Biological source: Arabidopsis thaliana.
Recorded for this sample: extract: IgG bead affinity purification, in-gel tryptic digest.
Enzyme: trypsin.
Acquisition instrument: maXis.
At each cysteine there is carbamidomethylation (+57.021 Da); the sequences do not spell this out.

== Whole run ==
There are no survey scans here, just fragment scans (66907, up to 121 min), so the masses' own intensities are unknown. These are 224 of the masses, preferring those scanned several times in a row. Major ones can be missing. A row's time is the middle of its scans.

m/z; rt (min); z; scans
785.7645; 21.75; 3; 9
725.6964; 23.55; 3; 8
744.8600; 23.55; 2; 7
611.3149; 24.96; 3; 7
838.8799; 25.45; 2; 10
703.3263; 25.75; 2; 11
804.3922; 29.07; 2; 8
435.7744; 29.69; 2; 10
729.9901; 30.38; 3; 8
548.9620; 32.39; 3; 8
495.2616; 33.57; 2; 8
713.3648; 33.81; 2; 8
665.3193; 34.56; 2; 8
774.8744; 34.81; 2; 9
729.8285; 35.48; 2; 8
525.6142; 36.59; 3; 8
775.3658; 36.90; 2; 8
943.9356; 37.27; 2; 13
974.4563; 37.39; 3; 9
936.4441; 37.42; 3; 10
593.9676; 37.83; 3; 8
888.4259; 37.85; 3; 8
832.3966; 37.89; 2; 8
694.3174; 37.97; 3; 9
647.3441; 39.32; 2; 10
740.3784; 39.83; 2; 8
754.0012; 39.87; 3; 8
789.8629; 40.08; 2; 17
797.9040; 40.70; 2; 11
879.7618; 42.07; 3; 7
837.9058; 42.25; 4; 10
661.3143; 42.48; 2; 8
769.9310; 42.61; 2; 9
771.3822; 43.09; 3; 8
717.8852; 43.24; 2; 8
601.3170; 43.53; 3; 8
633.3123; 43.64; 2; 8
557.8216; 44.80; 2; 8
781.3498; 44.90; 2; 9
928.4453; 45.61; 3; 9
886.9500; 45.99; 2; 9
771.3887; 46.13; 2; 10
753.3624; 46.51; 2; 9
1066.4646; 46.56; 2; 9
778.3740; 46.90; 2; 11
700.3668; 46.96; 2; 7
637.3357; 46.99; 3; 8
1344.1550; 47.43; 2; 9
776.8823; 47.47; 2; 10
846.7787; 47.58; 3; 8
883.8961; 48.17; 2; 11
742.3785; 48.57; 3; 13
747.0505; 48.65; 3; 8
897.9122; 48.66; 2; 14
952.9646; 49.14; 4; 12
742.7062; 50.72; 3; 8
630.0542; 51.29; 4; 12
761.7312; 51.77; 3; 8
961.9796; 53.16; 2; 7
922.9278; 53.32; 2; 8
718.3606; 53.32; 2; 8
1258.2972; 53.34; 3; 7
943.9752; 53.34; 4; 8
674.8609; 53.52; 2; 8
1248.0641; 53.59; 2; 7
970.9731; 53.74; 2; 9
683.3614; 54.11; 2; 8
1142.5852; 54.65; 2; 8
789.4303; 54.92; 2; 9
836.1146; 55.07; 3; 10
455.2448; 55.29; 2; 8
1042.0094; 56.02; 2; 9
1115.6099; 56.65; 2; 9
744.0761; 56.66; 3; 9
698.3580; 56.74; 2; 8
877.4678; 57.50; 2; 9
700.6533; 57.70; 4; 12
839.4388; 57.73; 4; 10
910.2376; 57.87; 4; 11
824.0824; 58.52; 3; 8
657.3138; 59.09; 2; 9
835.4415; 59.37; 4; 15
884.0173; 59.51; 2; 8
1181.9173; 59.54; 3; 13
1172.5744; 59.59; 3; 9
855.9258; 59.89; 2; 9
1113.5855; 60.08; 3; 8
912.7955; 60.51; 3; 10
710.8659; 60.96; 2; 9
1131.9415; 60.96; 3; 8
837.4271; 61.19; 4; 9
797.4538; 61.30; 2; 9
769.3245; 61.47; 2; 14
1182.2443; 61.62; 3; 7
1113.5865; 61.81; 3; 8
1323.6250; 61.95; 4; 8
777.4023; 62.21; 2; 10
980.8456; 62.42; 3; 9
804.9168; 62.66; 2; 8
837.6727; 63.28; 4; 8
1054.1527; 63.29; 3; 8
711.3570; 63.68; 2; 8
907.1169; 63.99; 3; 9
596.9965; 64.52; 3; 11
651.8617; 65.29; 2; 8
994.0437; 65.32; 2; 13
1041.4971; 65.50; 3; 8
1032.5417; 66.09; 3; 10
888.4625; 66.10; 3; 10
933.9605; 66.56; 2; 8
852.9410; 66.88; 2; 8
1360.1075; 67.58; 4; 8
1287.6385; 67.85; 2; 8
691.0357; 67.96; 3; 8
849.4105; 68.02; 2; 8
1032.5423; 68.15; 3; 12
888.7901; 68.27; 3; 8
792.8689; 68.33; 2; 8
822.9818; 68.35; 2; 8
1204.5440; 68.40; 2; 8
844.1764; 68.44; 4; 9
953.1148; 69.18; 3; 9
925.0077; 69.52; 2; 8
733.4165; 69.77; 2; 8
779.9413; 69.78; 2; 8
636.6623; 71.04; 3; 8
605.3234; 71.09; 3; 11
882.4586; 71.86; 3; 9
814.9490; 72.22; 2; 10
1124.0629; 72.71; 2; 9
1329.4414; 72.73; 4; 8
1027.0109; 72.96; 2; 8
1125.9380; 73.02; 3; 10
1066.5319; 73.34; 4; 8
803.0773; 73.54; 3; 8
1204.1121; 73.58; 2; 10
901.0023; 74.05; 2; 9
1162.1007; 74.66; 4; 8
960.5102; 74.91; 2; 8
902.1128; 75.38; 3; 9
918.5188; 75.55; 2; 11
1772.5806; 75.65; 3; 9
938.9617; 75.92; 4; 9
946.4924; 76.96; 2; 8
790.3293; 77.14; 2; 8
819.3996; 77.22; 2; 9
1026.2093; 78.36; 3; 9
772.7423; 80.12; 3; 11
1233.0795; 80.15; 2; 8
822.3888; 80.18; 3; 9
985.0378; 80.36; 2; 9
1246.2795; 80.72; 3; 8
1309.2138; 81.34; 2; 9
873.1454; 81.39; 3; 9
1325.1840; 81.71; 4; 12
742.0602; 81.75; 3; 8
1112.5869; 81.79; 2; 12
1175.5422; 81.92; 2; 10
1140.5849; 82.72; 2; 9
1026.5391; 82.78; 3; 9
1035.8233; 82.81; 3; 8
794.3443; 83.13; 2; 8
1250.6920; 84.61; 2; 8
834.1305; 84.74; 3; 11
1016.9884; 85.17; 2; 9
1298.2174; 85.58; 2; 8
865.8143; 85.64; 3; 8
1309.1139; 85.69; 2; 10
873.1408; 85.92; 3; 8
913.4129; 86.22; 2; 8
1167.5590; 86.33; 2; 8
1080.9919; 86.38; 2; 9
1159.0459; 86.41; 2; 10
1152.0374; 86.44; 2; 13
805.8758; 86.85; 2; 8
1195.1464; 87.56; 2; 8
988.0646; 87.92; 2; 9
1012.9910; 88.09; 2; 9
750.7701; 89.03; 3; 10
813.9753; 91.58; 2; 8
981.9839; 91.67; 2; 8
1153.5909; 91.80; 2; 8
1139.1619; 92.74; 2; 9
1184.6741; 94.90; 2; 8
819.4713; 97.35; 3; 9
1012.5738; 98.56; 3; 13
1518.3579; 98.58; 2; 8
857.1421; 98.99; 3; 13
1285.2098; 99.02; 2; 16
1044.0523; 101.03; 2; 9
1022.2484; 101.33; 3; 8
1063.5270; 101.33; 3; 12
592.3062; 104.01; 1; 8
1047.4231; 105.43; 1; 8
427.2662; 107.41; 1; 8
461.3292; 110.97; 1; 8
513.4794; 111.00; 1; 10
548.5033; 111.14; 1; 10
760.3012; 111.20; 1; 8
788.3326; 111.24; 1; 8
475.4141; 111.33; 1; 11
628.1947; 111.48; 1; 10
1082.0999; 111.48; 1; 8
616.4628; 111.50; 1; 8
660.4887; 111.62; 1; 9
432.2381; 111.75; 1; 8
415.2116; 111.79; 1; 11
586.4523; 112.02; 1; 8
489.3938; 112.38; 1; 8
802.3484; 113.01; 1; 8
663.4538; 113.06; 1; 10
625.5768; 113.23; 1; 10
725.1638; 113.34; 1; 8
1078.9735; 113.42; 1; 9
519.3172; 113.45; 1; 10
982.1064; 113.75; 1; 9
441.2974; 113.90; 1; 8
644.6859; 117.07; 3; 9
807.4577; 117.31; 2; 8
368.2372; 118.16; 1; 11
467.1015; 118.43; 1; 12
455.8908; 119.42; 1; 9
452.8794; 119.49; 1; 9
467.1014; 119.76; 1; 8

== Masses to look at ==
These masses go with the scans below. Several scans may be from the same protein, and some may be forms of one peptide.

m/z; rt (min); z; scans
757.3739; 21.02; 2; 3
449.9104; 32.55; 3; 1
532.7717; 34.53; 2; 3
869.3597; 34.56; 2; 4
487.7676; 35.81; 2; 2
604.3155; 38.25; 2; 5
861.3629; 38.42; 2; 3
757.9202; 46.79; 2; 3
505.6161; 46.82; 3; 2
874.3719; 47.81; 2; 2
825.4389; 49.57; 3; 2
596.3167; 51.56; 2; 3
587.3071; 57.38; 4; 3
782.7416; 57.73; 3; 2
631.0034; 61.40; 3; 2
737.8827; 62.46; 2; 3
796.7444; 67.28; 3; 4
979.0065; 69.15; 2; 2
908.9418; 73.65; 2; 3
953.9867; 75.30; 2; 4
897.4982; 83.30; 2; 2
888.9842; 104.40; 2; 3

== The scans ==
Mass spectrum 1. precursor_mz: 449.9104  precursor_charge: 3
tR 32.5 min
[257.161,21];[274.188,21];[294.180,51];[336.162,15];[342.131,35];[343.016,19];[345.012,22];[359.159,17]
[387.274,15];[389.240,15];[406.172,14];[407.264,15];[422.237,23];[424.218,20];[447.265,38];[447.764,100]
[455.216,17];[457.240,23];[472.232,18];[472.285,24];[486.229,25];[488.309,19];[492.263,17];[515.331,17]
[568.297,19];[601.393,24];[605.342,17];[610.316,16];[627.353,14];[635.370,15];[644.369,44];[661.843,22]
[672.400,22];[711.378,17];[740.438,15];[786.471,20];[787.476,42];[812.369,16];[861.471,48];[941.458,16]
Best hit: KDDKPEDILFK
ID confidence: very strong
Matched peaks:
294.180	y2
342.131	b3-17
359.159	b3
406.172	b7-17^2+
407.264	y3
422.237	y7-18^2+
455.216	internal-PEDI
568.297	internal-PEDIL
610.316	y10^2+
635.370	y5
861.471	y7
941.458	b8

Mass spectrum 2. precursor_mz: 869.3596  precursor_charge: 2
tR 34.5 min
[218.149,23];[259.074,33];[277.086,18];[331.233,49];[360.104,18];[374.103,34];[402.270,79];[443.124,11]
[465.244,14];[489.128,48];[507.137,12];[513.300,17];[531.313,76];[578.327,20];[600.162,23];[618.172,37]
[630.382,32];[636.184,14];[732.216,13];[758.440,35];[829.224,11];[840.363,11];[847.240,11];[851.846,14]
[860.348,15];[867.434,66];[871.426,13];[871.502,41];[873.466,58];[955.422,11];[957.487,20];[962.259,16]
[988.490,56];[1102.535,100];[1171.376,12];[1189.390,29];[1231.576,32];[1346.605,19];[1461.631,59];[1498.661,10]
Best hit: EM(ox)DDENDDQVEALAK
ID confidence: very strong
Matched peaks:
218.149	y2
259.074	b2-18
277.086	b2
331.233	y3
360.104	internal-DDE
374.103	b3-18
402.270	y4
489.128	b4-18
507.137	b4
513.300	y5-18
531.313	y5
618.172	b5-18
630.382	y6
636.184	b5
732.216	b6-18
758.440	y7
847.240	b7-18
860.348	precursor-18^2+
873.466	y8
962.259	b8-18
988.490	y9
1102.535	y10
1189.390	b10-18
1231.576	y11
1346.605	y12
1461.631	y13

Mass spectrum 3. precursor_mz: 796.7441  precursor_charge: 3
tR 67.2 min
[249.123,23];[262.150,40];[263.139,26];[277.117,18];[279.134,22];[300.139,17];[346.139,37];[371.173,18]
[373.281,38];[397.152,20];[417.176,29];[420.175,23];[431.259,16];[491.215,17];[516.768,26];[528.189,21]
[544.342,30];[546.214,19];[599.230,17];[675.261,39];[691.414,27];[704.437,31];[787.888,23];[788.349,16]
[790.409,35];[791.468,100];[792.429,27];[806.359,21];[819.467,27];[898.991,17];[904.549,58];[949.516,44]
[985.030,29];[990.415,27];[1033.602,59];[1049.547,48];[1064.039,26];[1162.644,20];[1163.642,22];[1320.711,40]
Best hit: (ac)-TFEATNVFEHLVSIGVKPDSR
ID confidence: very weak
Matched peaks:
262.150	y2
263.139	a2
420.175	b3
491.215	b4
788.349	b7-17
792.429	y14^2+
898.991	y16^2+
949.516	y17^2+
985.030	y18^2+
1049.547	y19^2+
1064.039	b19^2+

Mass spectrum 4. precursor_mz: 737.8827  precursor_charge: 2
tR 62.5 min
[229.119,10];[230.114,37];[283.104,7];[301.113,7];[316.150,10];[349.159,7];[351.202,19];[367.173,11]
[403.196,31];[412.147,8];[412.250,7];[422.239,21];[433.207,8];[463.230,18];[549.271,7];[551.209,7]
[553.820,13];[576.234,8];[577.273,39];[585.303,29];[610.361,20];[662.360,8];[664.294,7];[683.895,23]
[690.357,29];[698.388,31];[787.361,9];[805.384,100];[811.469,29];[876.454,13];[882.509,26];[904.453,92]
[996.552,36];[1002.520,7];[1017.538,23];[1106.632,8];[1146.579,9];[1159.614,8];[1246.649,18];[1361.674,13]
Best hit: IDSYNALLYAFGK
ID confidence: very strong
Matched peaks:
229.119	b2
316.150	b3
351.202	y3
422.239	y4
576.234	b5-17
585.303	y5
664.294	b6
698.388	y6
811.469	y7
882.509	y8
996.552	y9
1159.614	y10
1246.649	y11
1361.674	y12

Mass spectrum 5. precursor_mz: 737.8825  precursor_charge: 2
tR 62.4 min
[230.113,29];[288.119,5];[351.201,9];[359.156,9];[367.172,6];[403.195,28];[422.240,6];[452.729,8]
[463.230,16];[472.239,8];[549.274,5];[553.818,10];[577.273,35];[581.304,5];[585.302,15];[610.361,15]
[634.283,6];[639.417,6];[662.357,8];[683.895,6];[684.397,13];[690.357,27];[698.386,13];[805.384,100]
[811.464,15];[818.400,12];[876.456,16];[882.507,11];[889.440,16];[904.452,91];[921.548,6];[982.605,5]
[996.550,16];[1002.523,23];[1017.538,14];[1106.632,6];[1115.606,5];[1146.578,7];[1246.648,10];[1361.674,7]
Same precursor as scan 4 and at about the same time. The peaks in common include that scan's y4, y5, y6, y7, y8, y9, y11 and y12.
Best hit: IDSYNALLYAFGK
ID confidence: very strong
Matched peaks:
351.201	y3
422.240	y4
585.302	y5
698.386	y6
811.464	y7
882.507	y8
996.550	y9
1246.648	y11
1361.674	y12

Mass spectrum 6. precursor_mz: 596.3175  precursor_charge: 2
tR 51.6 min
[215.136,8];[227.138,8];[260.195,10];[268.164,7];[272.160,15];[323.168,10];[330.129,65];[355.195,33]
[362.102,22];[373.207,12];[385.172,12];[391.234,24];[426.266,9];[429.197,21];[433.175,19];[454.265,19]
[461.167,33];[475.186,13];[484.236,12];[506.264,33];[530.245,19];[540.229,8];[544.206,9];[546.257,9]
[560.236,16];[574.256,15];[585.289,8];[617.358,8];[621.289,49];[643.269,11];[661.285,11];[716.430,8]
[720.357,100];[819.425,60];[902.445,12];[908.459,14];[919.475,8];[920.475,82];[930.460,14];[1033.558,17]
Best hit: SALTVVDDMIK
ID confidence: very strong
Matched peaks:
260.195	y2
272.160	b3
330.129	internal-VDD
355.195	b4-18
362.102	internal-DDM
373.207	b4
391.234	y3
429.197	internal-VVDD
454.265	b5-18
461.167	internal-VDDM
475.186	internal-DDMI
506.264	y4
621.289	y5
720.357	y6
819.425	y7
920.475	y8
1033.558	y9

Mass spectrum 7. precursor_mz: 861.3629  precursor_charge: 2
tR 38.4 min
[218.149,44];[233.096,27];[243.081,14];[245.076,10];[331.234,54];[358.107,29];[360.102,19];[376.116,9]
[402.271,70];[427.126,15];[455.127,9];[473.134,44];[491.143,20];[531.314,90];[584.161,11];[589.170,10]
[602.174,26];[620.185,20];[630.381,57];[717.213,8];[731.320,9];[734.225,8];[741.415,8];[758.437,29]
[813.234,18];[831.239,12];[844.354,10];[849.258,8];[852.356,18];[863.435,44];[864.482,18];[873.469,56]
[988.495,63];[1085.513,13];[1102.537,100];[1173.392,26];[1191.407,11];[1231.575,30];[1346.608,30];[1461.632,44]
Compared with scan 2, the neutral mass is about 15.99 Da lighter. Shared peaks include that scan's y6, y7, y8, y9, y10, y11, y12 and y13. Shifted by that mass: that scan's b4 to 491.143, b5 to 620.185.
Best hit: EMDDENDDQVEALAK
ID confidence: very strong
Matched peaks:
218.149	y2
233.096	a2
243.081	b2-18
245.076	internal-DE
331.234	y3
358.107	b3-18
360.102	internal-DDE
376.116	b3
402.271	y4
473.134	b4-18
491.143	b4
531.314	y5
602.174	b5-18
620.185	b5
630.381	y6
731.320	y13^2+
734.225	b6
741.415	y7-17
758.437	y7
831.239	b7-18
849.258	b7
852.356	precursor-18^2+
873.469	y8
988.495	y9
1085.513	y10-17
1102.537	y10
1173.392	b10-18
1191.407	b10
1231.575	y11
1346.608	y12
1461.632	y13

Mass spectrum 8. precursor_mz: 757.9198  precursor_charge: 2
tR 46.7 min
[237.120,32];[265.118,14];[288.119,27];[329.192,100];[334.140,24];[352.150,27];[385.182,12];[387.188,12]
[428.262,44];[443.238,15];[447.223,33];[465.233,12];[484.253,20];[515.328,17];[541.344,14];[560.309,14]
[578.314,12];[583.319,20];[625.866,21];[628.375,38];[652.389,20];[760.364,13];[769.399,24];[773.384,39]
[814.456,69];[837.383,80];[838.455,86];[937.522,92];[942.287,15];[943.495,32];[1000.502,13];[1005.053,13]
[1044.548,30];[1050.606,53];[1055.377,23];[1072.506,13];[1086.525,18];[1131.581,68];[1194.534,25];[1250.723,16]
Best hit: TYSLLVDAHLINR
ID confidence: very strong
Matched peaks:
237.120	a2
265.118	b2
334.140	b3-18
352.150	b3
447.223	b4-18
465.233	b4
515.328	y4
560.309	b5-18
578.314	b5
625.866	y11^2+
652.389	y5
838.455	y7
937.522	y8
1000.502	b9
1050.606	y9
1250.723	y11

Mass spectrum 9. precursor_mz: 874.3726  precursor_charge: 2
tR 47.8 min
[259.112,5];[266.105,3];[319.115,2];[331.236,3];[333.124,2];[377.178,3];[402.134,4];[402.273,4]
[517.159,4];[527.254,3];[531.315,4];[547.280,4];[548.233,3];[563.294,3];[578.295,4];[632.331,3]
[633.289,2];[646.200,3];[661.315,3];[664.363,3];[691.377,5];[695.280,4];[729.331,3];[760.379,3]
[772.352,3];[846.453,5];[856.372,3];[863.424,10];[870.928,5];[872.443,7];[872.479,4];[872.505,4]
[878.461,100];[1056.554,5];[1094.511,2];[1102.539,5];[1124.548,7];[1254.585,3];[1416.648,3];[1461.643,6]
Relative to scan 7, this peptide measures about 26.02 Da heavier. Recurring here: that scan's y3, y4, y5, y10 and y13. Shifted by that mass: scan 7's b3 to 402.134, b4 to 517.159, b5 to 646.200.
Best hit: (+26)-EMDDENDDQVEALAK
ID confidence: strong
Matched peaks:
259.112	a2
331.236	y3
402.134	b3
402.273	y4
517.159	b4
531.315	y5
646.200	b5
1102.539	y10
1461.643	y13

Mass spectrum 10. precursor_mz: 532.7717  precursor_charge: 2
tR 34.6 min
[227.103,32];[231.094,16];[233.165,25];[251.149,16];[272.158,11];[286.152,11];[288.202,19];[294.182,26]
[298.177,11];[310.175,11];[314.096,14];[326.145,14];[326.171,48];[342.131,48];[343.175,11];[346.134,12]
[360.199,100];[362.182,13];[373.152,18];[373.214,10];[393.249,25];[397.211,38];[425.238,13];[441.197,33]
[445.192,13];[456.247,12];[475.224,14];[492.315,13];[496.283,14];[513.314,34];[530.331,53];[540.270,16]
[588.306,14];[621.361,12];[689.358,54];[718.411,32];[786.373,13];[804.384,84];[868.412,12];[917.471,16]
Best hit: FIDTLDGQR
ID confidence: very strong
Matched peaks:
233.165	a2
286.152	y2-17
343.175	y3-17
360.199	y3
445.192	internal-DTLD
475.224	y4
588.306	y5
689.358	y6
786.373	y7-18
804.384	y7
917.471	y8

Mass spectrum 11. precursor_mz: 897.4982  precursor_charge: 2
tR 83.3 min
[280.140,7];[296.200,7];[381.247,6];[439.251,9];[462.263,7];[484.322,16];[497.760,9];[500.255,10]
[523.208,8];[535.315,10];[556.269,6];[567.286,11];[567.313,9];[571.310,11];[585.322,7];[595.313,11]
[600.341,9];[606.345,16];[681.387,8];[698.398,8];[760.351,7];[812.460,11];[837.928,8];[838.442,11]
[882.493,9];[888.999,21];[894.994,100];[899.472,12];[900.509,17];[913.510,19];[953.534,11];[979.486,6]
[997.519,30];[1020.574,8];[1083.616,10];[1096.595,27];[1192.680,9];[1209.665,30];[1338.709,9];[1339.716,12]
Best hit: QTLLELVDYIATVSTK
ID confidence: strong
Matched peaks:
439.251	b4-17
535.315	y5
567.313	b5-18
585.322	b5
606.345	y6
681.387	b6-17
698.398	b6
882.493	y8
888.999	precursor-17^2+
997.519	y9
1096.595	y10
1209.665	y11
1338.709	y12
1339.716	y12 M+1
Probable second peptide in the scan: LEGDSATIQVYEETAGLTVNDPVLR/3 at m/z 897.46, with y4 484.322, y7 812.460, y8 913.510, y10 1083.616

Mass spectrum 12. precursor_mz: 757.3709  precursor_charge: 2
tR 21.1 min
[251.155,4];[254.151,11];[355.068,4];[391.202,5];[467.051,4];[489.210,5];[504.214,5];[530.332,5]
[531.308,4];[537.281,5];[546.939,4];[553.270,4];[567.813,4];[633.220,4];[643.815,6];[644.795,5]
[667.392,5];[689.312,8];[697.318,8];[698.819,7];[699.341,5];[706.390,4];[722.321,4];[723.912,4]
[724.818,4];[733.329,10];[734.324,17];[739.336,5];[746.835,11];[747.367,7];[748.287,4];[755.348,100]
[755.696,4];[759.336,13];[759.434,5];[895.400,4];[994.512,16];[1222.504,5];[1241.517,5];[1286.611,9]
Best hit: NIYEPDDHINKR
ID confidence: strong
Matched peaks:
391.202	b3
530.332	y4
553.270	y9-18^2+
643.815	y10^2+
667.392	y5
994.512	y8
1286.611	y10

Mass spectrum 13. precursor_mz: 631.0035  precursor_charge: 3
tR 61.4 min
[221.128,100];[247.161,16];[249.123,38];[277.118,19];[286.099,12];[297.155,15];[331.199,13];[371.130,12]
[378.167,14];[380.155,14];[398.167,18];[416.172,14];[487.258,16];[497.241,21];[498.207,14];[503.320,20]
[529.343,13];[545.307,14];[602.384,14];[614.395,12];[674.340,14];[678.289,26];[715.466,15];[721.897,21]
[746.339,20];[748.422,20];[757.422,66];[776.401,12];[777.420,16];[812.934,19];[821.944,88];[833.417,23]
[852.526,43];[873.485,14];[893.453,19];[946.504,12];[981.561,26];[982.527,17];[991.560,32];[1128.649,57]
Best hit: TFEATNVFEHLVSIGVK
ID confidence: very strong
Matched peaks:
221.128	a2
249.123	b2
277.118	internal-FE
378.167	b3
503.320	y5
602.384	y6
715.466	y7
721.897	y13^2+
746.339	b7-17
748.422	y14-18^2+
757.422	y14^2+
812.934	y15-18^2+
821.944	y15^2+
852.526	y8
981.561	y9
1128.649	y10

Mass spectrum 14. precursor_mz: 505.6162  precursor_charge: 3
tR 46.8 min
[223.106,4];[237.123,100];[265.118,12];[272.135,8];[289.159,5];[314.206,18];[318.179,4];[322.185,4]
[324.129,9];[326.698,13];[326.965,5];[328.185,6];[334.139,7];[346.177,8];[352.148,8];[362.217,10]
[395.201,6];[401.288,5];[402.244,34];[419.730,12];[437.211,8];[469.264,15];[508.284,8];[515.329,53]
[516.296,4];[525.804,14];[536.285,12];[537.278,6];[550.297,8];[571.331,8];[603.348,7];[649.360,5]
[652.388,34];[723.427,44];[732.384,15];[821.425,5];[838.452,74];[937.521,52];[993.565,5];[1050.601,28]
The same neutral mass as scan 8, in a different charge state and at about the same time. The peaks in common include scan 8's b2, b3, y4, y5, y7, y8 and y9.
Best hit: TYSLLVDAHLINR
ID confidence: very strong
Matched peaks:
237.123	a2
265.118	b2
272.135	y2-17
289.159	y2
314.206	internal-SLL
322.185	internal-AHL
324.129	internal-DAH
326.698	y5^2+
328.185	internal-LVD
334.139	b3-18
352.148	b3
362.217	y6^2+
402.244	y3
419.730	y7^2+
437.211	internal-DAHL
469.264	y8^2+
515.329	y4
525.804	y9^2+
652.388	y5
723.427	y6
821.425	y7-17
838.452	y7
937.521	y8
1050.601	y9

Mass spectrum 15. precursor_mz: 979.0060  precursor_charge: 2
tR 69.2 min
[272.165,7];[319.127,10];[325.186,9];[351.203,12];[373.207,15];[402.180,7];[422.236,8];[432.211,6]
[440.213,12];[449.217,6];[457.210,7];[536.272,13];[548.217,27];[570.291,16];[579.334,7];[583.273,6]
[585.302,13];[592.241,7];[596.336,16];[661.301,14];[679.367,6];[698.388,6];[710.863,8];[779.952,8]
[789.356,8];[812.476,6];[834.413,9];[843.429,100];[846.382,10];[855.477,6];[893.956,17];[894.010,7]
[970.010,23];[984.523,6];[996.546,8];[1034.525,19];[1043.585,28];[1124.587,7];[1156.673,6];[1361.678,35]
Relative to scan 4, the neutral mass is about 482.25 Da heavier. Recurring here: that scan's y3, y4, y5, y6, y9 and y12.
Best hit: GLTPNIDSYNALLYAFGK
ID confidence: strong
Matched peaks:
272.165	b3
325.186	internal-PNI
351.203	y3
422.236	y4
440.213	internal-PNID
585.302	y5
596.336	b6
698.388	y6
834.413	y15-18^2+
843.429	y15^2+
893.956	y16^2+
970.010	precursor-18^2+
996.546	y9
1361.678	y12

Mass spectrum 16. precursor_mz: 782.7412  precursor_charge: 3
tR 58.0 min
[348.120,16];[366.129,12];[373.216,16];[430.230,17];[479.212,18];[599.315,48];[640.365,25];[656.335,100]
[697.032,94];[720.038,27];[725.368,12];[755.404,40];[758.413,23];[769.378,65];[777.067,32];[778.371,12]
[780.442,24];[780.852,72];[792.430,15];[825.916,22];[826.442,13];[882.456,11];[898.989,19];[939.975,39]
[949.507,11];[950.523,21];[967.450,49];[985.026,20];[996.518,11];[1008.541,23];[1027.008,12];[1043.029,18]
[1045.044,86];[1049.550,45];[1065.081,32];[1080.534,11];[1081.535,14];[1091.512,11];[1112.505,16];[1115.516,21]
Relative to scan 13, the neutral mass is about 455.21 Da heavier. Shifted by that mass, divided by the ion's charge: that scan's y13^2+ to 949.507 (y17^2+ here), y14^2+ to 985.026 (y18^2+ here), y15^2+ to 1049.550 (y19^2+ here).
Best hit: TFEATNVFEHLVSIGVKPDSR
ID confidence: strong
Matched peaks:
758.413	y7
777.067	precursor-17^3+
792.430	y14^2+
898.989	y16^2+
949.507	y17^2+
985.026	y18^2+
1043.029	b19^2+
1049.550	y19^2+

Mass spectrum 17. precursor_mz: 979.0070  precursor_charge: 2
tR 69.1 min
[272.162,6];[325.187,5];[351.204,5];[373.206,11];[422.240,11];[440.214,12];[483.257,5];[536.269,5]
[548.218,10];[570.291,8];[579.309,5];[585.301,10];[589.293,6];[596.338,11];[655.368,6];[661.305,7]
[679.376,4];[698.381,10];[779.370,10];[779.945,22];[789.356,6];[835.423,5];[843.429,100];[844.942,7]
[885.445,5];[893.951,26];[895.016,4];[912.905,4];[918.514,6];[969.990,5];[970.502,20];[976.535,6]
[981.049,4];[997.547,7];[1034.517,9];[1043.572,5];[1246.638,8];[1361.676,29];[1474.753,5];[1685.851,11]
Same precursor as scan 15 and at about the same time. Shared peaks include scan 15's b6, y3, y4, y5, y6, y12, y15^2+ and y16^2+.
Best hit: GLTPNIDSYNALLYAFGK
ID confidence: very strong
Matched peaks:
272.162	b3
325.187	internal-PNI
351.204	y3
422.240	y4
440.214	internal-PNID
483.257	b5
579.309	b6-17
585.301	y5
596.338	b6
698.381	y6
843.429	y15^2+
885.445	y16-17^2+
893.951	y16^2+
969.990	precursor-18^2+
970.502	precursor-17^2+
1246.638	y11
1361.676	y12
1474.753	y13
1685.851	y15

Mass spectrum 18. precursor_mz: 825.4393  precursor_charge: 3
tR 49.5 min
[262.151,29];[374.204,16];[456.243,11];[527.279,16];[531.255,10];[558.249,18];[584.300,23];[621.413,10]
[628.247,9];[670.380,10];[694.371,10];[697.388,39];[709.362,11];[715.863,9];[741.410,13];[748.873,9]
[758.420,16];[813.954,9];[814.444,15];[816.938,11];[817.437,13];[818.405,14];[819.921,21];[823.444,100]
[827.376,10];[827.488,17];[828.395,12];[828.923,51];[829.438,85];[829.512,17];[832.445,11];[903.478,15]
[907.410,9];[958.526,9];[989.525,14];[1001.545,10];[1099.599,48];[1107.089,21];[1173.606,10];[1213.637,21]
Best hit: KTFEATNVFEHLVSIGVKPDSR
ID confidence: weak
Matched peaks:
262.151	y2
709.362	b12^2+
758.420	y7
958.526	y9
1107.089	b20^2+
1173.606	y21^2+

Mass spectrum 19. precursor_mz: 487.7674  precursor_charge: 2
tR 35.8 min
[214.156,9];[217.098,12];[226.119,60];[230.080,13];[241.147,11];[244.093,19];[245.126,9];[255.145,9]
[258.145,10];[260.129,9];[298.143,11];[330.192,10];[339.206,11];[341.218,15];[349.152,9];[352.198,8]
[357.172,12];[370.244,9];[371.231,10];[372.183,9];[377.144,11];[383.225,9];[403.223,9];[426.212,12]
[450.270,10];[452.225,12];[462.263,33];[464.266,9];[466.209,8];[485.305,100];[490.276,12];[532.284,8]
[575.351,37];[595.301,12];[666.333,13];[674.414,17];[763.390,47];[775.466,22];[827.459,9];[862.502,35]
Best hit: no reliable match

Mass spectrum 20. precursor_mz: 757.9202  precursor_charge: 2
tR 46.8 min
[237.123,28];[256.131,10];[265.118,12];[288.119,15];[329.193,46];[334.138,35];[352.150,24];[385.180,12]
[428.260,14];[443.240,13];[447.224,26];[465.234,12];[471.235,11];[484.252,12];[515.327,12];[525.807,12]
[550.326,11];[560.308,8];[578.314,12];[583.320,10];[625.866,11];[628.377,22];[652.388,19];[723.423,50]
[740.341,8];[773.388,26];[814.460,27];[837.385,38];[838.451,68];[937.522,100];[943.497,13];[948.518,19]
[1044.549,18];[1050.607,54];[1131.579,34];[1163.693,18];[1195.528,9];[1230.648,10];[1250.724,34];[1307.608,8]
Same precursor as scan 8 and at about the same time. The peaks in common include that scan's b5, y4, y5, y7, y8, y9, y11 and y11^2+.
Best hit: TYSLLVDAHLINR
ID confidence: very strong
Matched peaks:
237.123	a2
265.118	b2
334.138	b3-18
352.150	b3
447.224	b4-18
465.234	b4
515.327	y4
525.807	y9^2+
550.326	a5
560.308	b5-18
578.314	b5
625.866	y11^2+
652.388	y5
723.423	y6
838.451	y7
937.522	y8
1050.607	y9
1163.693	y10
1250.724	y11

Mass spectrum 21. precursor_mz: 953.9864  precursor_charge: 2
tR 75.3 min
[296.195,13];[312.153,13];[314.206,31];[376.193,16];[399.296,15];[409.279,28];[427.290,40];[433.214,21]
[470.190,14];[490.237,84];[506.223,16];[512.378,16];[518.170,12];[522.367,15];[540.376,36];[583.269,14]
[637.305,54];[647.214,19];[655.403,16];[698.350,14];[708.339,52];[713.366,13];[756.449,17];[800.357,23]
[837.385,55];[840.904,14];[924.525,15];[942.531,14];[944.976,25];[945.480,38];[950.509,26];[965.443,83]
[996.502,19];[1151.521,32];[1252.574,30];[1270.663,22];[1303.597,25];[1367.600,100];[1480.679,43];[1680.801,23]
Best hit: ILSLLDTWQEAFGGSGGR
ID confidence: very strong
Matched peaks:
296.195	b3-18
314.206	b3
376.193	y4
399.296	a4
409.279	b4-18
427.290	b4
433.214	y5
490.237	y6
512.378	a5
522.367	b5-18
540.376	b5
637.305	y7
655.403	b6
708.339	y8
756.449	b7
837.385	y9
840.904	y16^2+
924.525	b8-18
942.531	b8
944.976	precursor-18^2+
945.480	precursor-17^2+
965.443	y10
1151.521	y11
1252.574	y12
1270.663	b11
1367.600	y13
1480.679	y14
1680.801	y16

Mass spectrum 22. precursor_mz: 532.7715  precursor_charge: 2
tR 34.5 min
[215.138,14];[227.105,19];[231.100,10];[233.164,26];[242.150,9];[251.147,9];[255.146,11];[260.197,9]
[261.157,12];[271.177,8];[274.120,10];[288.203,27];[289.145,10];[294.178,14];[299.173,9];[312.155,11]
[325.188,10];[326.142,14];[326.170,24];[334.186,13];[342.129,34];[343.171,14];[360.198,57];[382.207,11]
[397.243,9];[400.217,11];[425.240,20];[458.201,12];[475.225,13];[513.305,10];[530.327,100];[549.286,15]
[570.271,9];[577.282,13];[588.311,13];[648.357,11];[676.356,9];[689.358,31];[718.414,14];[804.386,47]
The same precursor as scan 10 and at about the same time. Recurring here: scan 10's y3, y4, y5, y6 and y7.
Best hit: FIDTLDGQR
ID confidence: very strong
Matched peaks:
233.164	a2
261.157	b2
343.171	y3-17
360.198	y3
458.201	y4-17
475.225	y4
588.311	y5
689.358	y6
804.386	y7

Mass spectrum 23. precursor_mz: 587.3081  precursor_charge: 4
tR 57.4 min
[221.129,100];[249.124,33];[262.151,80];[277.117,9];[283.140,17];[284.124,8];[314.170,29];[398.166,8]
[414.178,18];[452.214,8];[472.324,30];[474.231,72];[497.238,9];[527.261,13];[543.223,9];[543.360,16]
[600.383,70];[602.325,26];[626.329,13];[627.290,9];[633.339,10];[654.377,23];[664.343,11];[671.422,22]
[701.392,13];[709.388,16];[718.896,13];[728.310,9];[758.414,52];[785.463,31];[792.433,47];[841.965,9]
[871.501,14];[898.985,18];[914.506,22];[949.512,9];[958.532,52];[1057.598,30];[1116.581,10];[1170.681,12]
The same neutral mass as scan 16, at another charge. Shared peaks include scan 16's y7, y14^2+, y16^2+ and y17^2+.
Best hit: TFEATNVFEHLVSIGVKPDSR
ID confidence: very strong
Matched peaks:
221.129	a2
249.124	b2
262.151	y2
277.117	internal-FE
414.178	internal-FEH
474.231	y4
527.261	internal-FEHL
602.325	y5
633.339	y17^3+
654.377	y12^2+
701.392	y6
718.896	y13^2+
758.414	y7
792.433	y14^2+
841.965	y15^2+
871.501	y8
898.985	y16^2+
949.512	y17^2+
958.532	y9
1057.598	y10
1170.681	y11

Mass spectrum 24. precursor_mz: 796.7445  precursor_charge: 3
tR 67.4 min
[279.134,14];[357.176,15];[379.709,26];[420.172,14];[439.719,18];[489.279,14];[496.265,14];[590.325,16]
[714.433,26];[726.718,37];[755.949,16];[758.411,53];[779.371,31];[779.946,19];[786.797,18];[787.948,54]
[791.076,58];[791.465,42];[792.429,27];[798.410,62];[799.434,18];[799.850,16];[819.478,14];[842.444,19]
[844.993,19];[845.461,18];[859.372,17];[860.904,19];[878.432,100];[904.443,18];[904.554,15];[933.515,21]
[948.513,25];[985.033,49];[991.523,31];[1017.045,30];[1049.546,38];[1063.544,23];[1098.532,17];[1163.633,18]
Best hit: (ac)-TFEATNVFEHLVSIGVKPDSR
ID confidence: very weak
Matched peaks:
379.709	y7^2+
420.172	b3
758.411	y7
791.076	precursor-17^3+
792.429	y14^2+
985.033	y18^2+
1049.546	y19^2+

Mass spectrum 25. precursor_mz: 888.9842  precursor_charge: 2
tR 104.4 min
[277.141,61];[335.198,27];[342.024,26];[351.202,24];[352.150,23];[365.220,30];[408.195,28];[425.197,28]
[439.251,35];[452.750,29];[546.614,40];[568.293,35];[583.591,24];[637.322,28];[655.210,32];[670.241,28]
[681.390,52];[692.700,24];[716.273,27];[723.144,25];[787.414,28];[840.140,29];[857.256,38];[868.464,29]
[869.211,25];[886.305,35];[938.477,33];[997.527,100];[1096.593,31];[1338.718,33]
Compared with scan 11, the neutral mass is about 17.03 Da lighter. Shared peaks include scan 11's y9, y10 and y12. Moved by the same mass: that scan's b5 to 568.293.
Best hit: (pyro)-QTLLELVDYIATVSTK
ID confidence: strong
Matched peaks:
335.198	y3
439.251	b4
568.293	b5
681.390	b6
997.527	y9
1096.593	y10
1338.718	y12

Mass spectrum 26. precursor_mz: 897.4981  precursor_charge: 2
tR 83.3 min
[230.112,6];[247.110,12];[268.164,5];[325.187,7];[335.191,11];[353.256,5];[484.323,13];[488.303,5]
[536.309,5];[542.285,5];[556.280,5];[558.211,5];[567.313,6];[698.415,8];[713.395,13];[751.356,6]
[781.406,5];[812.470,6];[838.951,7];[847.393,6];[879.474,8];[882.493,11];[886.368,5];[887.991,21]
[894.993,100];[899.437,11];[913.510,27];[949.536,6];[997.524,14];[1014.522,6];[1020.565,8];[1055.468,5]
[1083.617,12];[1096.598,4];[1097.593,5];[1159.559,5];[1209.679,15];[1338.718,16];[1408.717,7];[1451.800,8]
Same precursor as scan 11 and at about the same time. Shared peaks include scan 11's b6, y8, y9, y10, y11 and y12.
Best hit: QTLLELVDYIATVSTK
ID confidence: very strong
Matched peaks:
230.112	b2
325.187	b3-18
335.191	y3
567.313	b5-18
698.415	b6
882.493	y8
997.524	y9
1096.598	y10
1097.593	y10 M+1
1209.679	y11
1338.718	y12
1451.800	y13
Probable second peptide in the scan: LEGDSATIQVYEETAGLTVNDPVLR/3 at m/z 897.46, with y4 484.323, y6 713.395, y7 812.470, y8 913.510, y10 1083.617

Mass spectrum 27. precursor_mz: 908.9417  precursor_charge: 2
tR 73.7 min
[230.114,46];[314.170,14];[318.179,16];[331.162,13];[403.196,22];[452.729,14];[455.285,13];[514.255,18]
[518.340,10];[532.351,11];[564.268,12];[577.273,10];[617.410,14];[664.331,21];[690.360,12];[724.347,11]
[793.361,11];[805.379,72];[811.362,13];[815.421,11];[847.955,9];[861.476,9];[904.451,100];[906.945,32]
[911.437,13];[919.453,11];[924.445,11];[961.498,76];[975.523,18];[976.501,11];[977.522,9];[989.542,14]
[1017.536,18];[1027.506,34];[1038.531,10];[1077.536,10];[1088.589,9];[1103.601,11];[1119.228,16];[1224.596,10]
Best hit: AYQTFEAISASFGLTPN
ID confidence: strong
Matched peaks:
230.114	y2
331.162	y3
811.362	b7
924.445	b8

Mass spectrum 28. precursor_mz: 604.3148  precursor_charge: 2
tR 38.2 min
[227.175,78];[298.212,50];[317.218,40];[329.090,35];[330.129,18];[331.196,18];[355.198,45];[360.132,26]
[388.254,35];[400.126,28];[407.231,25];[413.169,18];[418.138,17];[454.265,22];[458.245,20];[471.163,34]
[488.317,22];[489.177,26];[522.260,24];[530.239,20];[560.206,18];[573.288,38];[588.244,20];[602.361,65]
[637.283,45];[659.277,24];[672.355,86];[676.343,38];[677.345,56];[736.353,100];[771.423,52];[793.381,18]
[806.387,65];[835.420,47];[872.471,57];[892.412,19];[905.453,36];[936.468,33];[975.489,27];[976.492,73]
Against scan 6, this peptide measures about 15.99 Da heavier. Moved by the same mass: that scan's y3 to 407.231, y4 to 522.260, y5 to 637.283, y6 to 736.353, y7 to 835.420.
Best hit: SALTVVDDM(ox)IK
ID confidence: very strong
Matched peaks:
330.129	internal-VDD
355.198	b4-18
407.231	y3
454.265	b5-18
522.260	y4
573.288	y5-64
637.283	y5
672.355	y6-64
736.353	y6
771.423	y7-64
835.420	y7
872.471	y8-64
936.468	y8

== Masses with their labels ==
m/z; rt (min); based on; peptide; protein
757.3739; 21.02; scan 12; NIYEPDDHINKR; FIPS5 (A0A178UPK7)
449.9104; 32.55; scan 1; KDDKPEDILFK; TOL3
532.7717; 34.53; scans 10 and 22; FIDTLDGQR; FIPS5 (A0A178UPK7)
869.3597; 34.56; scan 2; EM(ox)DDENDDQVEALAK; At1g26460
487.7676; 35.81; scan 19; unknown; -
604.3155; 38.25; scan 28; SALTVVDDM(ox)IK; At1g26460
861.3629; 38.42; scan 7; EMDDENDDQVEALAK; At1g26460
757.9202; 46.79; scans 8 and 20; TYSLLVDAHLINR; At1g26460
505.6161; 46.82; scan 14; TYSLLVDAHLINR; At1g26460
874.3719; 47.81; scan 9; (+26)-EMDDENDDQVEALAK; At1g26460
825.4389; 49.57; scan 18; KTFEATNVFEHLVSIGVKPDSR (uncertain); At1g26460, if the peptide is right
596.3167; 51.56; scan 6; SALTVVDDMIK; At1g26460
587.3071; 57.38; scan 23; TFEATNVFEHLVSIGVKPDSR; At1g26460
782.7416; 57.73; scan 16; TFEATNVFEHLVSIGVKPDSR; At1g26460
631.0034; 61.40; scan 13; TFEATNVFEHLVSIGVK; At1g26460
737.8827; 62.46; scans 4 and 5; IDSYNALLYAFGK; At1g26460
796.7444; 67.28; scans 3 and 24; (ac)-TFEATNVFEHLVSIGVKPDSR (only a guess); At1g26460, if the peptide is right
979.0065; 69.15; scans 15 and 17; GLTPNIDSYNALLYAFGK; At1g26460
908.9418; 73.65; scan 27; AYQTFEAISASFGLTPN; At1g26460
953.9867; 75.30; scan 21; ILSLLDTWQEAFGGSGGR; TOL3
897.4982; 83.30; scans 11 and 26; QTLLELVDYIATVSTK; B'GAMMA
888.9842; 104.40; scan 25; (pyro)-QTLLELVDYIATVSTK; B'GAMMA

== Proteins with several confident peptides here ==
- Scans 1 and 21: 2 peptides of TOM1-like protein 3 (TOL3, Q9LPL6). These scans cover residues 105-122 and 470-480 of its 506 residues.
- Scans 2, 4, 5, 6, 7, 8, 9, 13, 14, 15, 16, 17, 20, 23, 27 and 28: 8 peptides of Pentatricopeptide repeat-containing protein At1g26460, mitochondrial (At1g26460, Q9FZD1). These scans cover residues 488-517, 521-554, 558-568 and 588-602 of its 630 residues. Scans 3, 18 and 24 may belong here too.
- Scans 10, 12 and 22: 2 peptides of FIPS5 (AXX17_At5g57370, A0A178UPK7). These scans cover residues 823-834 and 1017-1025 of its 1241 residues.